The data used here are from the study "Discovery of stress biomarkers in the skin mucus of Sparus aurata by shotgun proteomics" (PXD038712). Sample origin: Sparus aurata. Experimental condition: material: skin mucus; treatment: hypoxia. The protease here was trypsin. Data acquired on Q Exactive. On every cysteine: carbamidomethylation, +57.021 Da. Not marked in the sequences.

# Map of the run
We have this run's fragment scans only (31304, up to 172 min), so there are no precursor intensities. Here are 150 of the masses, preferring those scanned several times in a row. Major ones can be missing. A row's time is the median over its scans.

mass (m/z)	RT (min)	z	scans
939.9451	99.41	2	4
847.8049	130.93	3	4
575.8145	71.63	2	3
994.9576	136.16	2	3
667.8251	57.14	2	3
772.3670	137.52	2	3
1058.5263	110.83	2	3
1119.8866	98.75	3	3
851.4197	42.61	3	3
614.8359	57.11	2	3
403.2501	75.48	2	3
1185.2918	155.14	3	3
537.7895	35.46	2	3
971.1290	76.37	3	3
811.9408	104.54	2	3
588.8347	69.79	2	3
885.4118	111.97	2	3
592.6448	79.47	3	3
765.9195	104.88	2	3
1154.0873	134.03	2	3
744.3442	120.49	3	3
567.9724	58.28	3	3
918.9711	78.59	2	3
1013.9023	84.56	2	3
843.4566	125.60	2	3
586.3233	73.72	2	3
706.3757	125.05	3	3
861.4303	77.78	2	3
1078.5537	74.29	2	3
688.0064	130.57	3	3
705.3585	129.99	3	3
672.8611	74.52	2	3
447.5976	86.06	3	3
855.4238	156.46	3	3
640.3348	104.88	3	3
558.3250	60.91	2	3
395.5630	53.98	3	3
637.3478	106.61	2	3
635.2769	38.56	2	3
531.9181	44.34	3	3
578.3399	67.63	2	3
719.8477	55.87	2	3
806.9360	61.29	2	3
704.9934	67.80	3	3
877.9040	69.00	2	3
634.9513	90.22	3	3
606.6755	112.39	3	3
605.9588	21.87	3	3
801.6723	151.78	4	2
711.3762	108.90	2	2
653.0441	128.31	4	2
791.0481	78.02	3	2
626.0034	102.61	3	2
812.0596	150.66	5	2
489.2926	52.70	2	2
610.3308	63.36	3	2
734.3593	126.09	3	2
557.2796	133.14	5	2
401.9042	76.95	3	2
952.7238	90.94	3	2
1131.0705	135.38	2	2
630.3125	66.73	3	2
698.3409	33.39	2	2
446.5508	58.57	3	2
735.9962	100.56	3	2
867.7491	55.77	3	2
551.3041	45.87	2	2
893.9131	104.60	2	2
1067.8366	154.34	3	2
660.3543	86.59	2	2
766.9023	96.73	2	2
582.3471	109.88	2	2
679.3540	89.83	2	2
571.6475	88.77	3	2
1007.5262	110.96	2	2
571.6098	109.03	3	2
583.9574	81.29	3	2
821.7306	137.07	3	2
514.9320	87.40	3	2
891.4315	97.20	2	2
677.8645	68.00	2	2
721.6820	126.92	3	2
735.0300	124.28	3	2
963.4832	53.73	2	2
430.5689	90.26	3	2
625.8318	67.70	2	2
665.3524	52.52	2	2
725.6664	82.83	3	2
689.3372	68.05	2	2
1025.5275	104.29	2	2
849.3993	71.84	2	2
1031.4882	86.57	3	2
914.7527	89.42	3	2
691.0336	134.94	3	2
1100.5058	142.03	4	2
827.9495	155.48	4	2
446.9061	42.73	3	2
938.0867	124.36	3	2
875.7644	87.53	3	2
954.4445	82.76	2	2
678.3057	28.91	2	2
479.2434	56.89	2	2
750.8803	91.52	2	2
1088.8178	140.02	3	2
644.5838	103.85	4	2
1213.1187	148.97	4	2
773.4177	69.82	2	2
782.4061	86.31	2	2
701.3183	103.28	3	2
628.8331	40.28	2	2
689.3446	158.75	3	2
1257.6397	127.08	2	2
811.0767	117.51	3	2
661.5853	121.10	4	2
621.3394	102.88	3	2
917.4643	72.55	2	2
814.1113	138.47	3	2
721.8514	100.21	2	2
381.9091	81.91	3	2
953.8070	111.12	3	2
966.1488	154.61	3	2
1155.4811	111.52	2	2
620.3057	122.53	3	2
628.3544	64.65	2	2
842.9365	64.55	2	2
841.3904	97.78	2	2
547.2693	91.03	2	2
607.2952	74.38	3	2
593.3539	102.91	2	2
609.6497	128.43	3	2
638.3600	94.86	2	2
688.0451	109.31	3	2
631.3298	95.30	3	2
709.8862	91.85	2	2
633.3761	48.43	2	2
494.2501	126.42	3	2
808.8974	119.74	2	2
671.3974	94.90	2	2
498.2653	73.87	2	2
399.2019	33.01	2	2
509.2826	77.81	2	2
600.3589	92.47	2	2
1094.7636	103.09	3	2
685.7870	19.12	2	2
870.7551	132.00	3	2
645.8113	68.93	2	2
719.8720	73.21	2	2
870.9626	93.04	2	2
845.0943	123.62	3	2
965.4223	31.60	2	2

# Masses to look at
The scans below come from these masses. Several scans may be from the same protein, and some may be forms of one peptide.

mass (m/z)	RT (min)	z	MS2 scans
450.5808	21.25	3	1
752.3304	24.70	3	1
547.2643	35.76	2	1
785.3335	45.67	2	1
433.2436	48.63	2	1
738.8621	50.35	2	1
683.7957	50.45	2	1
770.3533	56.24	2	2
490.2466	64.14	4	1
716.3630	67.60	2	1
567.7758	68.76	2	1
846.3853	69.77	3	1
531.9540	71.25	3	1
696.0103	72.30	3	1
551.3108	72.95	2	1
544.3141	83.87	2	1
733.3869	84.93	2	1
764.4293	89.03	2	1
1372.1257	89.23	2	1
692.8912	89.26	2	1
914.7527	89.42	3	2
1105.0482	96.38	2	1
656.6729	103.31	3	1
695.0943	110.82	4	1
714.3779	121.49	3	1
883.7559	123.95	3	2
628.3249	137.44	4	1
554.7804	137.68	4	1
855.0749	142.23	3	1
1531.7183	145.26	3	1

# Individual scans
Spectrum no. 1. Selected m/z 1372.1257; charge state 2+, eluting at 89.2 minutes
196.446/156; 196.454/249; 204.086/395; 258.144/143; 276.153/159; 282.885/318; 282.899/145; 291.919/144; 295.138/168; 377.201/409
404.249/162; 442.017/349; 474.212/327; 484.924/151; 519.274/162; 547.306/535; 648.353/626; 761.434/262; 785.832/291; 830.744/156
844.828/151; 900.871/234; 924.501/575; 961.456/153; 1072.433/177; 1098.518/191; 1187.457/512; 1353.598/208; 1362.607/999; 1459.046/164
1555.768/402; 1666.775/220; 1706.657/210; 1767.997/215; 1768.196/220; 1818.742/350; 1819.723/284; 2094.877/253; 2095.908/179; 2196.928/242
Fragment assignments:
258.144 y2-H2O
276.153 y2
377.201 y3
474.212 b4
547.306 y5
648.353 y6
761.434 y7
844.828 b15-NH3^2
900.871 b16-H2O^2
924.501 y8
1072.433 b9
1187.457 b10
1362.607 precursor-H2O^2
1555.768 y14
1818.742 b16
2094.877 b18
Putative peptide: EMGRPEEQDDSENSTIYITGLTEK picked at isotope +1
ID confidence: high
From: EWS RNA-binding protein 1b (ewsr1b, A0A671V4D0)

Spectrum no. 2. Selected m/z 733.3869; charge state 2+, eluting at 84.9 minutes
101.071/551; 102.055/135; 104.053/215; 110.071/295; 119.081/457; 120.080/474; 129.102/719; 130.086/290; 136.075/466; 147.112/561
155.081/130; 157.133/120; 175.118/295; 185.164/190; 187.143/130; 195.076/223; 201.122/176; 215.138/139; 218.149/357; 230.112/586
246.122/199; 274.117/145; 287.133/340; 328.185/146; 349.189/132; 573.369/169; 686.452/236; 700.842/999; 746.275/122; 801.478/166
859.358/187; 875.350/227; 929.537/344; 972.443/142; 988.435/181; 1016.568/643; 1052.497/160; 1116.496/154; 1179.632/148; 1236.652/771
Fragment assignments:
101.071 Q immonium
136.075 Y immonium
175.118 y1
230.112 b2
287.133 b3
573.369 y5
686.452 y6
801.478 y7
929.537 y9
1016.568 y10
1179.632 y11
1236.652 y12
Putative peptide: TQGYSGADISVIVR
ID confidence: very high
From: a variant or close relative of vesicle-fusing ATPase (VPS4B, A0A671YY05)

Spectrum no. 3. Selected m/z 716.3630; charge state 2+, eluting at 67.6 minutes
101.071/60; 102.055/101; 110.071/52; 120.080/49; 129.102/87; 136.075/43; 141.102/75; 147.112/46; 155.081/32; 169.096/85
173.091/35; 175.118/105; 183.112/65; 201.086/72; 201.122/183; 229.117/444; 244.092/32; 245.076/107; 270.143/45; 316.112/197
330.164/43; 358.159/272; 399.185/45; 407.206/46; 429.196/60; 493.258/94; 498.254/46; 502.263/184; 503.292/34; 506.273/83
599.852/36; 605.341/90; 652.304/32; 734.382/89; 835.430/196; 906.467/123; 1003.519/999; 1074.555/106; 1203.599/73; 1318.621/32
Fragment assignments:
102.055 E immonium
141.102 internal-AP-CO
155.081 internal-AT-H2O
169.096 internal-AP
173.091 internal-AT
175.118 y1
201.086 internal-EA
201.122 a2
229.117 b2
245.076 internal-DE
270.143 internal-PAT
316.112 internal-DEA
330.164 a3
358.159 b3
399.185 internal-PATE
407.206 y3
429.196 b4
493.258 y9-H2O^2
498.254 internal-PATEV
502.263 y9^2
506.273 y4
605.341 y5
734.382 y6
835.430 y7
906.467 y8
1003.519 y9
1074.555 y10
1203.599 y11
1318.621 y12
Putative peptide: LDEAPATEVVMTR
ID confidence: very high
From: Pyruvate dehydrogenase E1 component subunit alpha (pdha1a, A0A671TQF2)

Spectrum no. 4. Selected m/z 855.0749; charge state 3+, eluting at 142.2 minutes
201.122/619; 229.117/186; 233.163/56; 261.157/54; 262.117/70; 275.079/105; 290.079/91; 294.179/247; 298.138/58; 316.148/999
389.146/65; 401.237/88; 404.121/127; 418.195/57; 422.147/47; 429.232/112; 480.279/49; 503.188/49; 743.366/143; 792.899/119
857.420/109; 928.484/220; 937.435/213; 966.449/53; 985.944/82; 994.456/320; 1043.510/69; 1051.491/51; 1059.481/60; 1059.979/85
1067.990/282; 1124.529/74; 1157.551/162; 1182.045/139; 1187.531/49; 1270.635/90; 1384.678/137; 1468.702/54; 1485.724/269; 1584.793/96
Fragment assignments:
201.122 b2
229.117 internal-LD
233.163 internal-LF-CO
261.157 internal-LF
262.117 internal-FN
275.079 internal-NC
290.079 internal-CE
294.179 y2
298.138 b3-H2O
316.148 b3
389.146 internal-CEV
401.237 a4
404.121 internal-NCE
422.147 internal-FNC
429.232 b4
480.279 y4
503.188 internal-NCEV
743.366 y12^2
792.899 y13^2
857.420 y14^2
928.484 y7
937.435 y15^2
985.944 y16-NH3^2
994.456 y16^2
1043.510 y8
1059.481 y17-NH3^2
1059.979 y17-NH3^2 13C
1067.990 y17^2
1124.529 y18^2
1157.551 y9
1182.045 y19^2
1270.635 y10
1384.678 y11
1468.702 y12-NH3
1485.724 y12
1584.793 y13
Putative peptide: SLDLFNCEVTNLNDYRESVFK
ID confidence: very high
From: Acidic leucine-rich nuclear phosphoprotein 32 family member (ANP32B, A0A671WNV3)

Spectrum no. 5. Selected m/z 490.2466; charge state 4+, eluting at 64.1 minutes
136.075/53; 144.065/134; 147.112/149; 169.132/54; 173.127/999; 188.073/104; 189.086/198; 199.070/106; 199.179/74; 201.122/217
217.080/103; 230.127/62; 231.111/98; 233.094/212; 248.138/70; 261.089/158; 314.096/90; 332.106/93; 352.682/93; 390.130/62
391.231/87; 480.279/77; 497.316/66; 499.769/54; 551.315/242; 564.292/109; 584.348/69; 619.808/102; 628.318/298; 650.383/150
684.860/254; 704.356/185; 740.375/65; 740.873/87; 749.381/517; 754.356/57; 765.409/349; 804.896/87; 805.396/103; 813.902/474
Fragment assignments:
147.112 y1
173.127 a2
189.086 internal-ES-CO
199.070 internal-ES-H2O
201.122 b2
217.080 internal-ES
233.094 internal-ME-CO
261.089 internal-ME
390.130 internal-MEE
497.316 y4
499.769 y8^2
564.292 y9^2
584.348 y5
619.808 y10-NH3^2
628.318 y10^2
684.860 y11^2
740.375 y12-H2O^2
740.873 y12-NH3^2
749.381 y12^2
804.896 y13-H2O^2
805.396 y13-NH3^2
813.902 y13^2
Putative peptide: SLMEEIQEREESPRPK
ID confidence: very high
From: Echinoderm microtubule-associated protein-like 4 (LOC115597163, A0A671XS99)

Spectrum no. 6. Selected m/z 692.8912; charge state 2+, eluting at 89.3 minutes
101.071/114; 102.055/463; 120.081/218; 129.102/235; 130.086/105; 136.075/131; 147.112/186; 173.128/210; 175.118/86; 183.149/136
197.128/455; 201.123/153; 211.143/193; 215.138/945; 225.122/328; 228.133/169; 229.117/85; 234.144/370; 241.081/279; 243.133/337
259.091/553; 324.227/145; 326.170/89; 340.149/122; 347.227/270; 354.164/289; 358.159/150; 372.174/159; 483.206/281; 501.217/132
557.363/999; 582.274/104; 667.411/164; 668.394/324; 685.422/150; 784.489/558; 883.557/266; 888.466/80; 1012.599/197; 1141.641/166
Fragment assignments:
101.071 Q immonium
102.055 a1
129.102 y1-H2O
130.086 y1-NH3
147.112 y1
173.128 internal-IS-CO
183.149 internal-PI-CO
201.123 internal-IS
211.143 internal-PI
215.138 a2
225.122 b2-H2O
228.133 internal-VQ
229.117 internal-EV
234.144 y2
241.081 internal-EE-H2O
243.133 b2
259.091 internal-EE
324.227 internal-PII
340.149 internal-EEV-H2O
347.227 y3
354.164 b3-H2O
358.159 internal-EEV
372.174 b3
483.206 b4-H2O
501.217 b4
557.363 y5
582.274 b5-H2O
667.411 y6-H2O
668.394 y6-NH3
685.422 y6
784.489 y7
883.557 y8
1012.599 y9
1141.641 y10
Putative peptide: ELEEVVQPIISK picked at isotope +1
ID confidence: high
From: Endoplasmic reticulum chaperone BIP (HSPA5, A0A671V0X6)

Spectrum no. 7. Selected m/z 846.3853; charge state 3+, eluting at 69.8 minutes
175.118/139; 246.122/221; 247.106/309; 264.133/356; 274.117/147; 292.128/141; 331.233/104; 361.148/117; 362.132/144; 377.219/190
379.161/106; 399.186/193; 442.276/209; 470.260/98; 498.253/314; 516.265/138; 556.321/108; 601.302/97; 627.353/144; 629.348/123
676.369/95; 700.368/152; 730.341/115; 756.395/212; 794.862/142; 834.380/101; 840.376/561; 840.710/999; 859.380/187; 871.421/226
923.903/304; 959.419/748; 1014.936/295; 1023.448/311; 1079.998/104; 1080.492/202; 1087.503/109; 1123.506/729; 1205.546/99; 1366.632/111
Fragment assignments:
175.118 y1
264.133 a2
274.117 b2-H2O
292.128 b2
361.148 b3-H2O
362.132 b3-NH3
379.161 b3
442.276 y4
556.321 y5
627.353 y6
730.341 y13^2
756.395 y7
794.862 y14^2
840.376 precursor-H2O^3
840.710 precursor-NH3^3
859.380 y15^2
871.421 y8
923.903 y16^2
959.419 y17^2
1014.936 y18-NH3^2
1023.448 y18^2
1079.998 y19^2
1080.492 y19^2 13C
1087.503 y10
1123.506 y20^2
Putative peptide: QYSLQAEEERESTDDEANPLGR
ID confidence: very high
From: E3 ubiquitin-protein ligase (TRIP12, A0A671XKT8)

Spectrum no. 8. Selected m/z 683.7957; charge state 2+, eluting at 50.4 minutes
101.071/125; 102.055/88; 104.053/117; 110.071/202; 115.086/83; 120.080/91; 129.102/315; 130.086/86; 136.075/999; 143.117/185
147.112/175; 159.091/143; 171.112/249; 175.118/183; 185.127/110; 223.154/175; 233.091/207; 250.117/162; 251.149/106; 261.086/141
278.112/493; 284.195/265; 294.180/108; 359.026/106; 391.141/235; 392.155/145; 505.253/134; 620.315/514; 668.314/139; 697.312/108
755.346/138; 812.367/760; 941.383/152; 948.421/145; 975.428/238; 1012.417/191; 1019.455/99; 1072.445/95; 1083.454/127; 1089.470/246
Fragment assignments:
136.075 Y immonium
143.117 internal-GL-CO
171.112 internal-GL
175.118 y1
250.117 a2
261.086 b2-NH3
278.112 b2
392.155 b3
505.253 y4
668.314 y5
755.346 y6
812.367 y7
975.428 y8
1072.445 y9-NH3
1089.470 y9
Putative peptide: YNNYGSYCGLR
ID confidence: very high
From: Phospholipase A2 (A0A671U7E5)

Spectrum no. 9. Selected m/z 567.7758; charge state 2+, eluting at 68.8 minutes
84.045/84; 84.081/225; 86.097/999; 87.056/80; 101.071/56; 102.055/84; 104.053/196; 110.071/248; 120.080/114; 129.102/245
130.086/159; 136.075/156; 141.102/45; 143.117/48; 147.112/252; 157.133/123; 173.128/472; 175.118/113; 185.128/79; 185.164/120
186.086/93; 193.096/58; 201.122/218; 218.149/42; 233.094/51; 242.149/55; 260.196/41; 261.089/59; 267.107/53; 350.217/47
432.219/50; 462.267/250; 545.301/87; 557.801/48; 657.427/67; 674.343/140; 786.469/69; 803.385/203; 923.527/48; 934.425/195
Fragment assignments:
84.045 E-H2O immonium
86.097 L/I immonium
101.071 Q immonium
102.055 E immonium
104.053 M immonium
173.128 a2
175.118 y1
201.122 b2
233.094 internal-ME-CO
242.149 internal-IQ
261.089 internal-ME
432.219 y3
545.301 y4
674.343 y5
803.385 y6
934.425 y7
Putative peptide: SLMEEIQER
ID confidence: very high
From: Echinoderm microtubule-associated protein-like 4 (LOC115597163, A0A671XS99)
Probable co-eluting peptide: LVHELGLNLK (2+, m/z 568.34): y1 147.112, y2 260.196, b3 350.217, y6 657.427, y7 786.469, y8 923.527

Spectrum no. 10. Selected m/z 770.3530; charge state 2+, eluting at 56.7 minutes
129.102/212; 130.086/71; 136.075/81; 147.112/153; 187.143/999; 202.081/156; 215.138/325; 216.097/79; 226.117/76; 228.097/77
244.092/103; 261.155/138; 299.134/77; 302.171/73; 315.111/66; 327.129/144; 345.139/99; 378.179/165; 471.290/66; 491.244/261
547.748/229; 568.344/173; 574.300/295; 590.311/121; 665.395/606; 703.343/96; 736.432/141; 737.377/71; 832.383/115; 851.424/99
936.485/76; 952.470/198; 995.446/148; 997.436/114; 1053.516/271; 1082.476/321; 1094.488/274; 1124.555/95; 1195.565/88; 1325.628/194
Fragment assignments:
129.102 y1-H2O
130.086 y1-NH3
136.075 Y immonium
147.112 y1
216.097 a3
244.092 b3
327.129 b4-H2O
345.139 b4
378.179 y3
574.300 y5
703.343 y6
832.383 y7
995.446 y8
1082.476 y9
1195.565 y10
Putative peptide: GDATLSYEEPVCAK
ID confidence: very high
From: EWS RNA-binding protein 1b (ewsr1b, A0A671V4D0)
Probable co-eluting peptide: TLSNATTNFVTENK (2+, m/z 770.39): b2 215.138, y2 261.155, b3 302.171, y4 491.244, y5 590.311, y6 737.377, y7 851.424, y8 952.470, y9 1053.516, y10 1124.555, y12 1325.628

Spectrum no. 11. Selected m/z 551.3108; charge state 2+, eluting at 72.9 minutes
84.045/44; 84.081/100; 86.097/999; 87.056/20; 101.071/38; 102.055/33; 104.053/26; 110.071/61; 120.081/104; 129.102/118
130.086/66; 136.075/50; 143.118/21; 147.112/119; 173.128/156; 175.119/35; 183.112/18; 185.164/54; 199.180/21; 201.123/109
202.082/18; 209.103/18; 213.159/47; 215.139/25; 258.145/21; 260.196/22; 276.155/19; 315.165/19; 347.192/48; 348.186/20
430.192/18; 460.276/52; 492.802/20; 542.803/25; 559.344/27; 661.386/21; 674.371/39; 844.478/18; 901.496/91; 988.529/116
Fragment assignments:
84.045 E-H2O immonium
84.081 K-NH3 immonium
86.097 L/I immonium
102.055 E immonium
129.102 y1-H2O
130.086 y1-NH3
147.112 y1
173.128 a2
183.112 b2-H2O
185.164 internal-VL-CO
201.123 b2
202.082 internal-SGG
213.159 internal-VL
258.145 b3
276.155 y2
315.165 b4
347.192 y3
460.276 y4
559.344 y5
674.371 y6
844.478 y8
901.496 y9
988.529 y10
Putative peptide: ISGGLDVLAEK
ID confidence: very high
From: Acidic leucine-rich nuclear phosphoprotein 32 family member (ANP32B, A0A671WNV3)

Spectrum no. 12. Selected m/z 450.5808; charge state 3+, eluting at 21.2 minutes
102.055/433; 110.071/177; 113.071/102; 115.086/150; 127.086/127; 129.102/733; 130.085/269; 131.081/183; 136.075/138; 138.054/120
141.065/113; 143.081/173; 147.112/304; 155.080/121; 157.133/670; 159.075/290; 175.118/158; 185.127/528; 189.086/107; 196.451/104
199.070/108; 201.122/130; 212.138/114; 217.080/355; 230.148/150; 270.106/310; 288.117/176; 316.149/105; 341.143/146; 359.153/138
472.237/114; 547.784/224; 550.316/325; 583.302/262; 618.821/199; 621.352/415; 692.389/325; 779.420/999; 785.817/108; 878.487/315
Fragment assignments:
102.055 E immonium
115.086 internal-AA-CO
129.102 y1-H2O
130.085 y1-NH3
131.081 internal-AS-CO
141.065 internal-AS-H2O
143.081 internal-AA
147.112 y1
157.133 a2
159.075 internal-AS
185.127 b2
189.086 internal-ST
199.070 internal-SE-H2O
212.138 internal-TK-H2O
217.080 internal-SE
230.148 internal-TK
270.106 internal-ASE-H2O
288.117 internal-ASE
316.149 internal-SEV
359.153 internal-AASE
472.237 b5
547.784 y11^2
550.316 y5
583.302 y12^2
618.821 y13^2
621.352 y6
692.389 y7
779.420 y8
878.487 y9
Putative peptide: LAASEVSAASSTKK
ID confidence: very high
From: Echinoderm microtubule-associated protein-like 4 (LOC115597163, A0A671XS99)

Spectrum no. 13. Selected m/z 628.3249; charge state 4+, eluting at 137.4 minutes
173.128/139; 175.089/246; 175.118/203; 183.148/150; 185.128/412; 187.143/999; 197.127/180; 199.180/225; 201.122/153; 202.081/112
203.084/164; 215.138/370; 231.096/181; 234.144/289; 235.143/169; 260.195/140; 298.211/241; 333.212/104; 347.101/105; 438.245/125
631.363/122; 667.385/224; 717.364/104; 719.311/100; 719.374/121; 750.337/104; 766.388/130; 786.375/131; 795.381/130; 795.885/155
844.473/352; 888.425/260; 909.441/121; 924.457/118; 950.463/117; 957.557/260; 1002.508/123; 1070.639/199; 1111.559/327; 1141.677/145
Fragment assignments:
175.118 y1
187.143 a2
197.127 b2-H2O
215.138 b2
667.385 y5
1111.559 y9
Putative peptide: TLITVAHTDGNYLGNSWHEILR
ID confidence: low
From: ARF guanine nucleotide exchange factor 2 (ARFGEF2, A0A671WX18), if the peptide is right

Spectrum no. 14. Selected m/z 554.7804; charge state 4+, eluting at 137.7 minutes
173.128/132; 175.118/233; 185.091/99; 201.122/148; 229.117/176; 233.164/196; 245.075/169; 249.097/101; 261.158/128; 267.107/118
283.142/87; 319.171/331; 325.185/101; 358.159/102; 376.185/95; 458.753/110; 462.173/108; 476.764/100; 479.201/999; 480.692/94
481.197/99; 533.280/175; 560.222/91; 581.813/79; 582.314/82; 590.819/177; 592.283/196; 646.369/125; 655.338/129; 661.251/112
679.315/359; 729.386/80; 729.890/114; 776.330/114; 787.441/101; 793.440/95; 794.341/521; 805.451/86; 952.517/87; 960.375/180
Fragment assignments:
173.128 internal-SI-CO
175.118 y1
185.091 internal-PS
201.122 internal-SI
229.117 internal-ID
233.164 internal-IF-CO
245.075 internal-DE
249.097 b2-H2O
261.158 internal-IF
267.107 b2
319.171 y3
358.159 internal-IDE
376.185 internal-FID
462.173 y4-NH3
476.764 b8^2
479.201 y4
581.813 b10-H2O^2
582.314 b10-H2O^2 13C
590.819 b10^2
592.283 y5
655.338 b11^2
679.315 y6
776.330 y7-H2O
787.441 b7-H2O
794.341 y7
805.451 b7
952.517 b8
Putative peptide: EHKPSIIFIDEIDSLCGSR
ID confidence: very high
From: vesicle-fusing ATPase (VPS4B, A0A671YY05)

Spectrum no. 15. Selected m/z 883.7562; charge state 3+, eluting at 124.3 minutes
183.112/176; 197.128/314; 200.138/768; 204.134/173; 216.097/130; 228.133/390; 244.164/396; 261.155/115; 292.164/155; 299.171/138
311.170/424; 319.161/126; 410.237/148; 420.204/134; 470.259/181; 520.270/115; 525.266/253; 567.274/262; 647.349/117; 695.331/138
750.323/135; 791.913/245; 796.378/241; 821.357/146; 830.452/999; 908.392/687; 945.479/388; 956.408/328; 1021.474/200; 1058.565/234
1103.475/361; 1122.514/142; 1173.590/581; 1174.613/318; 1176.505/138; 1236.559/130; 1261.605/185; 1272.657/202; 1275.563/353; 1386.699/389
Fragment assignments:
200.138 a2
228.133 b2
261.155 y2
299.171 b3
520.270 y5
750.323 y7
796.378 y16-NH3^2
821.357 y8
908.392 y9
1021.474 y10
1122.514 y11
1236.559 y12
Putative peptide: NIADDYIHVSATLNTISADDSTANK
ID confidence: high
From: Sorting nexin (SNX5, A0A671YVH5)
Probable co-eluting peptide: YKPESNAITAEGITAFCTQFTDGK (3+, m/z 883.75): y2 204.134, b2 292.164, y3 319.161, y4 420.204, y5 567.274, y6 695.331, y8 956.408, y9 1103.475, b12 1261.605, y11 1275.563

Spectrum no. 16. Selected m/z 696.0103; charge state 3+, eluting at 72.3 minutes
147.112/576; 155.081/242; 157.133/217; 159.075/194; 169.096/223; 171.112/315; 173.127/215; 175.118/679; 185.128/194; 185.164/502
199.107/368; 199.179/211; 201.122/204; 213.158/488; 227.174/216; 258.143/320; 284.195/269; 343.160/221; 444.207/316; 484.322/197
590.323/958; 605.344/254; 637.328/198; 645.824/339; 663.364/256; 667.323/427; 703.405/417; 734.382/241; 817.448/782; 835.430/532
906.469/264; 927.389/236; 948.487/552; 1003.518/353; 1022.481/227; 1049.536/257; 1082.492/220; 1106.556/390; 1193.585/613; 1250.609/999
Fragment assignments:
175.118 y1
605.344 y5
734.382 y6
835.430 y7
906.469 y8
1003.518 y9
1082.492 b9
Putative peptide: CDIHKLDEAPATEVVMTR picked at isotope +1
ID confidence: high
From: Pyruvate dehydrogenase E1 component subunit alpha (pdha1a, A0A671TQF2)

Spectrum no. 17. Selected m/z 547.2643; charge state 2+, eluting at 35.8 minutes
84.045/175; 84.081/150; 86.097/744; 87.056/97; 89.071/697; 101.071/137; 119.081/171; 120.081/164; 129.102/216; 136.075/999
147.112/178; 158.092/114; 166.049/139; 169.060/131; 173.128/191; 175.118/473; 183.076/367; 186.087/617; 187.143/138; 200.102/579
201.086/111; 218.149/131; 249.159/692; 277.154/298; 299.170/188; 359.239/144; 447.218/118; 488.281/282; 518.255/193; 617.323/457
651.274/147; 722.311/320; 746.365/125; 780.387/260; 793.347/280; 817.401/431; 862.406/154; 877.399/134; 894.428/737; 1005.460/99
Fragment assignments:
84.045 E-H2O immonium
86.097 L/I immonium
87.056 N immonium
101.071 Q immonium
136.075 Y immonium
158.092 y1-NH3
175.118 y1
183.076 b2-NH3
200.102 b2
201.086 internal-EA
359.239 y3
488.281 y4
617.323 y5
780.387 y6
877.399 y7-NH3
894.428 y7
1005.460 y8-NH3
Putative peptide: AQNYEEALR
ID confidence: high
From: vesicle-fusing ATPase (VPS4B, A0A671YY05)
Probable co-eluting peptide: ANLAAMESER (2+, m/z 546.26): b2 186.087, b3 299.170, y5 651.274, y6 722.311, y7 793.347

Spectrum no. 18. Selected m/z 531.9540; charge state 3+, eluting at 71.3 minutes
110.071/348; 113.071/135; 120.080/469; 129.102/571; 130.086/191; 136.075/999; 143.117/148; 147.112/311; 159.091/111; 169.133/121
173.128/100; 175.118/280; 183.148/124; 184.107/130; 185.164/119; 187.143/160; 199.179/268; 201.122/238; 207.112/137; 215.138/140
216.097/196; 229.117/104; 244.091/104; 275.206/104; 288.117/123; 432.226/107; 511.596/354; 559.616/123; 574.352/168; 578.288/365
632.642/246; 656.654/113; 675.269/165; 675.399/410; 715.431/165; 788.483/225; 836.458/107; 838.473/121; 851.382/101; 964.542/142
Fragment assignments:
129.102 y1-H2O
130.086 y1-NH3
136.075 Y immonium
147.112 y1
216.097 a2
244.091 b2
275.206 y2
288.117 internal-TGE
574.352 y5
675.269 b7-H2O
675.399 y6
788.483 y7
Putative peptide: QDYASGALLTGELKK
ID confidence: high
From: Tryptophan--tRNA ligase, cytoplasmic (WARS1, A0A671TUI4)

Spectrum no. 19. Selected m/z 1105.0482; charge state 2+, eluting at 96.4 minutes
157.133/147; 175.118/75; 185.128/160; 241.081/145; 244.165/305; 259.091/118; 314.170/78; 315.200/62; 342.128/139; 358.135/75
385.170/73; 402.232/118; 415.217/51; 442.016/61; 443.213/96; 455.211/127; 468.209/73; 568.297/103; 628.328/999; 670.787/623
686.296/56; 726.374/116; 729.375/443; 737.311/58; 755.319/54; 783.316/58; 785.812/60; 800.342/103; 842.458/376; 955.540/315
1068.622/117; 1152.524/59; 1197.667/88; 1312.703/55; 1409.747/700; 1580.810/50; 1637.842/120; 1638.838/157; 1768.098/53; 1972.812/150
Fragment assignments:
157.133 a2
185.128 b2
241.081 internal-EE-H2O
244.165 y2
259.091 internal-EE
314.170 b3
315.200 y3
342.128 internal-PDE
358.135 internal-EGGN
385.170 internal-PESA
402.232 y4
415.217 a4
443.213 b4
455.211 internal-PDEI
568.297 internal-PDEII
628.328 y6
686.296 b7
729.375 y7
783.316 b8-NH3
800.342 b8
842.458 y8
955.540 y9
1068.622 y10
1197.667 y11
1312.703 y12
1409.747 y13
1580.810 y15
1637.842 y16
1638.838 y16 13C
Putative peptide: AIEEEGGNPDEIILTPESAPK
ID confidence: very high
From: Scaffold attachment factor B (safb, A0A671VNI5)

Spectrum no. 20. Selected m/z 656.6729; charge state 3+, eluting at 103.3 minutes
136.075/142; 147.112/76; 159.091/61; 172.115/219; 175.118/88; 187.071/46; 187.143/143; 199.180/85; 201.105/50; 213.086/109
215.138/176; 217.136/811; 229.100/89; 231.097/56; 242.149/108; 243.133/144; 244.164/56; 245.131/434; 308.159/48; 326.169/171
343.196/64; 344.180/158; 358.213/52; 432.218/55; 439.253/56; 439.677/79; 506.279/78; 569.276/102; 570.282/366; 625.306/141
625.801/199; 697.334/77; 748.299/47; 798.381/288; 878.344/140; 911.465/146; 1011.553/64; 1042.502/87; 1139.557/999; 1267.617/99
Fragment assignments:
175.118 y1
187.143 internal-TL-CO
201.105 internal-PM-CO
213.086 internal-ET-H2O
215.138 internal-TL
217.136 a2
229.100 internal-PM
231.097 internal-ET
242.149 internal-LQ
243.133 internal-IE
245.131 b2
326.169 internal-IET-H2O
343.196 internal-TLQ
344.180 internal-IET
358.213 b3
432.218 y3
569.276 y4
570.282 y9^2
625.306 y10-H2O^2
625.801 y10-NH3^2
697.334 y5
798.381 y6
911.465 y7
1042.502 y8
1139.557 y9
1267.617 y10
Putative peptide: MLIETLQPMITQHQER
ID confidence: very high
From: Tryptophan--tRNA ligase, cytoplasmic (WARS1, A0A671TUI4)

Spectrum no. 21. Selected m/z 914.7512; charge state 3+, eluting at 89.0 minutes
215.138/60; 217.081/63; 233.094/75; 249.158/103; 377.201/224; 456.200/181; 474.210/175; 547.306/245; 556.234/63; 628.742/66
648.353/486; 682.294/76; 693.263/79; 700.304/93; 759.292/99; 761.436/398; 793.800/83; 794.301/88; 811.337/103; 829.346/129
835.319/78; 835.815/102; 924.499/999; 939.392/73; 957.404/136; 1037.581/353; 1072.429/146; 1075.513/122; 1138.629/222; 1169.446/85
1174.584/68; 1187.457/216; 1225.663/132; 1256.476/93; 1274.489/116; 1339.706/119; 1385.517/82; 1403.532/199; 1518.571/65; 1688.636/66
Fragment assignments:
215.138 internal-TI
217.081 internal-SE
233.094 a2
377.201 y3
456.200 b4-H2O
474.210 b4
547.306 y5
628.742 b11-H2O^2
648.353 y6
682.294 b6-H2O
693.263 b12-H2O^2
700.304 b6
759.292 b13^2
761.436 y7
793.800 b14-H2O^2
794.301 b14-H2O^2 13C
811.337 b7-H2O
829.346 b7
924.499 y8
939.392 b8-H2O
957.404 b8
1037.581 y9
1072.429 b9
1138.629 y10
1169.446 b10-H2O
1187.457 b10
1225.663 y11
1256.476 b11-H2O
1274.489 b11
1339.706 y12
1385.517 b12-H2O
1403.532 b12
1688.636 b15-NH3
Putative peptide: EMGRPEEQDDSENSTIYITGLTEK
ID confidence: very high
From: EWS RNA-binding protein 1b (ewsr1b, A0A671V4D0)

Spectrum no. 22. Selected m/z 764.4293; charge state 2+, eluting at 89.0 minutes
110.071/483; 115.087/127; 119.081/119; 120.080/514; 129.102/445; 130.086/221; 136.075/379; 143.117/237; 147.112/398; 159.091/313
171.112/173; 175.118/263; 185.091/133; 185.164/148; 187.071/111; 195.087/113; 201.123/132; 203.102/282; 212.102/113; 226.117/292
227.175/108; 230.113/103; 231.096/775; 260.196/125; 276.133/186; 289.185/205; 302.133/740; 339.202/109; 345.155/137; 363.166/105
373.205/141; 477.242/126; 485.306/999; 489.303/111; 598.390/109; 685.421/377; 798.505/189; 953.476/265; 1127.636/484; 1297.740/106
Fragment assignments:
129.102 y1-H2O
130.086 y1-NH3
143.117 internal-AV-CO
147.112 y1
171.112 internal-AV
201.123 internal-IS
203.102 a2
226.117 internal-PQ
231.096 b2
260.196 y2
302.133 b3
339.202 internal-LPQ
485.306 y4
598.390 y5
685.421 y6
798.505 y7
1127.636 y10
1297.740 y12
Putative peptide: TEAVSNQISLPQLK
ID confidence: high
From: COMM domain containing 9 (COMMD9, A0A671TLP6)

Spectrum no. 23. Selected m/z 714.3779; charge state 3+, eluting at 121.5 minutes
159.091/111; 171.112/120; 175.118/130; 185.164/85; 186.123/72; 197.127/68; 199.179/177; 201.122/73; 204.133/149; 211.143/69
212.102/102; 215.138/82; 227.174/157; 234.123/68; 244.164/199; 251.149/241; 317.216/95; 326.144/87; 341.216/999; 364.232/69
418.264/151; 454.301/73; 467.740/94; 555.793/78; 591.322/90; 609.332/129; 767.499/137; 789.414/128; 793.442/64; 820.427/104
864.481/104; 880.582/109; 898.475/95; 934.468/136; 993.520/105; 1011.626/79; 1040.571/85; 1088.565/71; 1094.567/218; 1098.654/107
Fragment assignments:
186.123 y2-H2O
201.122 y4-NH3^2
204.133 y2
251.149 b2
317.216 y3
326.144 internal-PNN
364.232 b3
418.264 y4
467.740 b9^2
591.322 b6-H2O
609.332 b6
793.442 y7
820.427 b8
864.481 y8
934.468 b9
993.520 y9
1094.567 y10
Putative peptide: LHLGSTPNNLTEADFITLGK
ID confidence: very high
From: a variant or close relative of vesicle-fusing ATPase (VPS4B, A0A671YY05)

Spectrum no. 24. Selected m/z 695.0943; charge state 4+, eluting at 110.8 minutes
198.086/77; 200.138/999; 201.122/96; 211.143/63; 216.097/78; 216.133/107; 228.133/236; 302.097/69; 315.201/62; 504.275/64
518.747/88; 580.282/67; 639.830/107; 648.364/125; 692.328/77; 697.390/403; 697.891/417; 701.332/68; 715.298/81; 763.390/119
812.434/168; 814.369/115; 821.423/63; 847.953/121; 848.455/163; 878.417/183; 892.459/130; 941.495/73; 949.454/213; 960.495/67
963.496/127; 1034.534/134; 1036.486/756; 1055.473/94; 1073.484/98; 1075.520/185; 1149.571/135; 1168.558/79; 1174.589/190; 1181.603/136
Against scan 15, the neutral mass is about 128.10 Da heavier. The peaks in common include scan 15's b2. Moved by the same mass: scan 15's y5 to 648.364 (y6 here), y7 to 878.417 (y8 here), y8 to 949.454 (y9 here), y9 to 1036.486 (y10 here), y10 to 1149.571 (y11 here).
Fragment assignments:
198.086 internal-NT-H2O
200.138 a2
201.122 internal-IS
216.097 internal-NT
228.133 b2
302.097 internal-ADD
518.747 y10^2
648.364 y6
763.390 y7
878.417 y8
949.454 y9
1034.534 y20-H2O^2
1036.486 y10
1149.571 y11
Putative peptide: NIADDYIHVSATLNTISADDSTANKK
ID confidence: high
From: Sorting nexin (SNX5, A0A671YVH5)

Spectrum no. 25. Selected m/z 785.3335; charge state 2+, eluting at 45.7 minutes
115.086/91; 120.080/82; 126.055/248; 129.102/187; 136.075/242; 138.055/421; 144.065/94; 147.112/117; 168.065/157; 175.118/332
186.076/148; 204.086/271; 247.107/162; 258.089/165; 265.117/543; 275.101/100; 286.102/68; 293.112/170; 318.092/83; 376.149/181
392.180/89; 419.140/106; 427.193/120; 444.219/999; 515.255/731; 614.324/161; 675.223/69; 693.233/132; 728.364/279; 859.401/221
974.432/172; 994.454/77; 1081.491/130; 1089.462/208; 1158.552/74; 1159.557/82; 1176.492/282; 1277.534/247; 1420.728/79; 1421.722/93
Fragment assignments:
136.075 Y immonium
175.118 y1
265.117 a2
275.101 b2-H2O
293.112 b2
318.092 internal-SDD
376.149 b3-H2O
419.140 internal-TSDD
427.193 y4-NH3
444.219 y4
515.255 y5
614.324 y6
693.233 b6-H2O
728.364 y7
859.401 y8
974.432 y9
1089.462 y10
1176.492 y11
1277.534 y12
Putative peptide: EYTSDDMNVAPGDR
ID confidence: high
From: ARF guanine nucleotide exchange factor 2 (ARFGEF2, A0A671WX18)

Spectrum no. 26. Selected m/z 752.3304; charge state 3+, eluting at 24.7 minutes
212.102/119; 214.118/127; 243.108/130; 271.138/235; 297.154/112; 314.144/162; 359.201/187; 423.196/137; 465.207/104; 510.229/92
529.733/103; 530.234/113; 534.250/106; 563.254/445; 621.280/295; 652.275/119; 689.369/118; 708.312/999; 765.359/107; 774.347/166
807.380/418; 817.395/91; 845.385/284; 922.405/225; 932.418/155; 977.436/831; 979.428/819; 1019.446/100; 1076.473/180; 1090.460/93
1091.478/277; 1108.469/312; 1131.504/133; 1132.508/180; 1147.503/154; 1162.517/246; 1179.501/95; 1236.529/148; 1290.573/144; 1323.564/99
Fragment assignments:
212.102 internal-PN
423.196 b7^2
510.229 b9^2
529.733 b10-H2O^2
530.234 b10-H2O^2 13C
534.250 y4
563.254 b4
621.280 y5
708.312 y6
774.347 b6
807.380 y7
817.395 a7
845.385 b7
922.405 y8
932.418 b8
979.428 y9
1019.446 b9
1076.473 b10
1090.460 y10-H2O
1108.469 y10
1147.503 b11
1179.501 y11
1236.529 y12
1323.564 y13
Putative peptide: YRQDPNASSGAEGDVSSERET
ID confidence: very high
From: D-aminoacyl-tRNA deacylase (DTD1, A0A671UJV4)

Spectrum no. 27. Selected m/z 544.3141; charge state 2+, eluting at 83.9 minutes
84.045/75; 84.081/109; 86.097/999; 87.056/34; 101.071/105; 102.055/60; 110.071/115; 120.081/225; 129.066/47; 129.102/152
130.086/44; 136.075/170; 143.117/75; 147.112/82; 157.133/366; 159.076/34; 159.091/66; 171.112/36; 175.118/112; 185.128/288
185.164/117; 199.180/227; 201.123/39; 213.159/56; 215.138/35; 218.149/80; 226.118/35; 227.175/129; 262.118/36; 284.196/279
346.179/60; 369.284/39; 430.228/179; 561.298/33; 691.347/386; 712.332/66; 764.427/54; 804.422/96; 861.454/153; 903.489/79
Fragment assignments:
84.081 K-NH3 immonium
86.097 L/I immonium
87.056 N immonium
120.081 F immonium
129.102 y1-H2O
130.086 y1-NH3
147.112 y1
157.133 a2
185.128 b2
185.164 internal-IV-CO
201.123 y2-NH3
213.159 internal-IV
218.149 y2
262.118 internal-FN
284.196 b3
430.228 y4
804.422 y7
903.489 y8
Putative peptide: AIVLFNPDAK
ID confidence: moderate
Lower-ranked matches: LLGLPQYQR, very low
Another sequence also explains some of the peaks.
From: Retinoic acid receptor RXR (rxrgb, A0A671VFC0), if the peptide is right

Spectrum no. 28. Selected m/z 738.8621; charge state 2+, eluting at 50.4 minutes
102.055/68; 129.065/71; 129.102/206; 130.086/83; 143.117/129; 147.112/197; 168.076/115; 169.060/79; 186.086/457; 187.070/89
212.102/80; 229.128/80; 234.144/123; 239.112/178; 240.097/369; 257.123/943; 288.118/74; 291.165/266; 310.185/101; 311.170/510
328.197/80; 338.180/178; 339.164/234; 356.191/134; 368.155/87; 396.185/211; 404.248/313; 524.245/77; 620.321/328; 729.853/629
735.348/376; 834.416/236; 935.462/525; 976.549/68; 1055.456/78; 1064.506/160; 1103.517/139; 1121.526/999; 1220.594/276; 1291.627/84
Fragment assignments:
102.055 E immonium
129.065 internal-GA
129.102 y1-H2O
130.086 y1-NH3
147.112 y1
168.076 b2-H2O
169.060 b2-NH3
186.086 b2
187.070 internal-GE
229.128 a3
234.144 y2
239.112 b3-H2O
240.097 b3-NH3
257.123 b3
288.118 internal-GET
291.165 y3
328.197 a4
338.180 b4-H2O
339.164 b4-NH3
356.191 b4
396.185 b5-NH3
404.248 y4
524.245 b6-H2O
620.321 y6
729.853 precursor-H2O^2
735.348 y7
834.416 y8
935.462 y9
1055.456 b11-H2O
1064.506 y10
1103.517 y11-H2O
1121.526 y11
1220.594 y12
1291.627 y13
Putative peptide: QGAVGETVDSELGSK
ID confidence: very high
From: Scaffold attachment factor B (safb, A0A671VNI5)

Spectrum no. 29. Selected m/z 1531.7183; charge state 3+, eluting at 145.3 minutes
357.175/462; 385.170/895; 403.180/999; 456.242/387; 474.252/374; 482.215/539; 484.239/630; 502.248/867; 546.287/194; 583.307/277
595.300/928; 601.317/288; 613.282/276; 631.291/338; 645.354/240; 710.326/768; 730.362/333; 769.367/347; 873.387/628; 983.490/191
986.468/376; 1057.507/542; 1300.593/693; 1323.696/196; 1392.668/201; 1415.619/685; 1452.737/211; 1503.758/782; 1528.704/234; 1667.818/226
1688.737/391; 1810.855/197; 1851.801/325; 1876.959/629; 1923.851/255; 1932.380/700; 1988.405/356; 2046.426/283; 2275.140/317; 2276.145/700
Fragment assignments:
357.175 internal-LEN
385.170 b4-H2O
403.180 b4
474.252 a5
482.215 y3
484.239 b5-H2O
502.248 b5
583.307 b6-H2O
595.300 y4
601.317 b6
710.326 y5
730.362 b7
873.387 y6
986.468 y7
1057.507 y8
1300.593 y10
1415.619 y11
1528.704 y12
1688.737 y13
1932.380 b34-H2O^2
Putative peptide: VSDTVVEPYNATLSVHQLLENTDETFCIDNEALYDICFR picked at isotope +2
ID confidence: moderate
Lower-ranked matches: VSDTVVEPYNATLSVHQLLEN[Deamidated]TDETFCIDNEALYDICFR picked at isotope +1, very low; VSDTVVEPYN[Deamidated]ATLSVHQLLENTDETFCIDNEALYDICFR picked at isotope +1, very low
Deamidation and a 13C precursor both add about 1 Da.
From: a variant or close relative of Tubulin beta chain (A0A671YHJ9)

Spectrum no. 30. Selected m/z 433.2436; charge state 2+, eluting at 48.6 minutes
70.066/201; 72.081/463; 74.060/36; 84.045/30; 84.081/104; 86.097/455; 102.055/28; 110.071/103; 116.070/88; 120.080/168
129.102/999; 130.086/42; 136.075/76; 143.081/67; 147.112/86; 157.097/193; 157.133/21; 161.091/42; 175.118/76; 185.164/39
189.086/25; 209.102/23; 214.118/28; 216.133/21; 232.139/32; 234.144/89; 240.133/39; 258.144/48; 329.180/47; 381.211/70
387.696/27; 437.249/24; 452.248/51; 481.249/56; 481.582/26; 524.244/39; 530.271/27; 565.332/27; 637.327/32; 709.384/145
Fragment assignments:
72.081 V immonium
84.081 K-NH3 immonium
86.097 L/I immonium
120.080 F immonium
129.102 a2
130.086 y1-NH3
147.112 y1
157.097 b2
214.118 b3
216.133 y2-H2O
234.144 y2
240.133 internal-GSL-H2O
258.144 internal-GSL
329.180 internal-GSLA
381.211 y3
452.248 y4
565.332 y5
709.384 y7
Putative peptide: GVGSLAFSK
ID confidence: very high
From: Echinoderm microtubule-associated protein-like 4 (LOC115597163, A0A671XS99)

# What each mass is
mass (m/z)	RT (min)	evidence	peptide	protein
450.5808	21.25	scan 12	LAASEVSAASSTKK	Echinoderm microtubule-associated protein-like 4 (A0A671XS99)
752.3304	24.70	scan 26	YRQDPNASSGAEGDVSSERET	DTD1
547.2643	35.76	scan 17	AQNYEEALR	VPS4B
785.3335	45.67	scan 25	EYTSDDMNVAPGDR	ARFGEF2
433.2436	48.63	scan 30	GVGSLAFSK	Echinoderm microtubule-associated protein-like 4 (A0A671XS99)
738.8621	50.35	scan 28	QGAVGETVDSELGSK	safb
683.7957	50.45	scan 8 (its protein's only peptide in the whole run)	YNNYGSYCGLR	Phospholipase A2 (A0A671U7E5) (rests on one peptide)
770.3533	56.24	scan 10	GDATLSYEEPVCAK	ewsr1b
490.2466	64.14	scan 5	SLMEEIQEREESPRPK	Echinoderm microtubule-associated protein-like 4 (A0A671XS99)
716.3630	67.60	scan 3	LDEAPATEVVMTR	pdha1a
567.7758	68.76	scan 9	SLMEEIQER	Echinoderm microtubule-associated protein-like 4 (A0A671XS99)
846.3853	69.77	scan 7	QYSLQAEEERESTDDEANPLGR	TRIP12
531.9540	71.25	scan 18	QDYASGALLTGELKK	WARS1
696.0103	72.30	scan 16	CDIHKLDEAPATEVVMTR picked at isotope +1	pdha1a
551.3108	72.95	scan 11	ISGGLDVLAEK	ANP32B
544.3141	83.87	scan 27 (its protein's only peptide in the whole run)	AIVLFNPDAK (uncertain)	rxrgb, if the peptide is right (rests on one peptide)
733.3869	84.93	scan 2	TQGYSGADISVIVR	a variant or close relative of VPS4B
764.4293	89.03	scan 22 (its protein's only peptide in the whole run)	TEAVSNQISLPQLK	COMMD9 (rests on one peptide)
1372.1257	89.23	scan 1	EMGRPEEQDDSENSTIYITGLTEK picked at isotope +1	ewsr1b
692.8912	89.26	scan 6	ELEEVVQPIISK picked at isotope +1	HSPA5
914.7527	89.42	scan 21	EMGRPEEQDDSENSTIYITGLTEK	ewsr1b
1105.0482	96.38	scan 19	AIEEEGGNPDEIILTPESAPK	safb
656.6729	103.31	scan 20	MLIETLQPMITQHQER	WARS1
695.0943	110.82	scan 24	NIADDYIHVSATLNTISADDSTANKK	SNX5
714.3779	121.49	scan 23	LHLGSTPNNLTEADFITLGK	a variant or close relative of VPS4B
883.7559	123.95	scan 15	NIADDYIHVSATLNTISADDSTANK	SNX5
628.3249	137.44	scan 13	TLITVAHTDGNYLGNSWHEILR (uncertain)	ARFGEF2, if the peptide is right
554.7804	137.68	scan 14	EHKPSIIFIDEIDSLCGSR	VPS4B
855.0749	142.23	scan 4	SLDLFNCEVTNLNDYRESVFK	ANP32B
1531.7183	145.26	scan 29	VSDTVVEPYNATLSVHQLLENTDETFCIDNEALYDICFR picked at isotope +2 (uncertain)	a variant or close relative of Tubulin beta chain (A0A671YHJ9)

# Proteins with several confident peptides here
- Scans 1, 10 and 21: 2 peptides of EWS RNA-binding protein 1b (ewsr1b, A0A671V4D0). These scans cover residues 308-331 and 371-384 of its 601 residues.
- Scans 2, 14, 17 and 23: 4 peptides of vesicle-fusing ATPase (VPS4B, A0A671YY05) or of its close relatives.
- Scans 3 and 16: 2 peptides of Pyruvate dehydrogenase E1 component subunit alpha (pdha1a, A0A671TQF2). These scans cover residues 54-71 of its 403 residues.
- Scans 4 and 11: 2 peptides of Acidic leucine-rich nuclear phosphoprotein 32 family member (ANP32B, A0A671WNV3). These scans cover residues 77-87 and 118-138 of its 265 residues.
- Scans 5, 9, 12 and 30: 4 peptides of Echinoderm microtubule-associated protein-like 4 (LOC115597163, A0A671XS99). These scans cover residues 52-65, 124-139 and 388-396 of its 997 residues.
- Scans 15 and 24: 2 peptides of Sorting nexin (SNX5, A0A671YVH5). These scans cover residues 234-259 of its 399 residues.
- Scans 18 and 20: 2 peptides of Tryptophan--tRNA ligase, cytoplasmic (WARS1, A0A671TUI4). These scans cover residues 423-453 of its 475 residues.
- Scans 19 and 28: 2 peptides of Scaffold attachment factor B (safb, A0A671VNI5). These scans cover residues 52-72 and 301-315 of its 837 residues.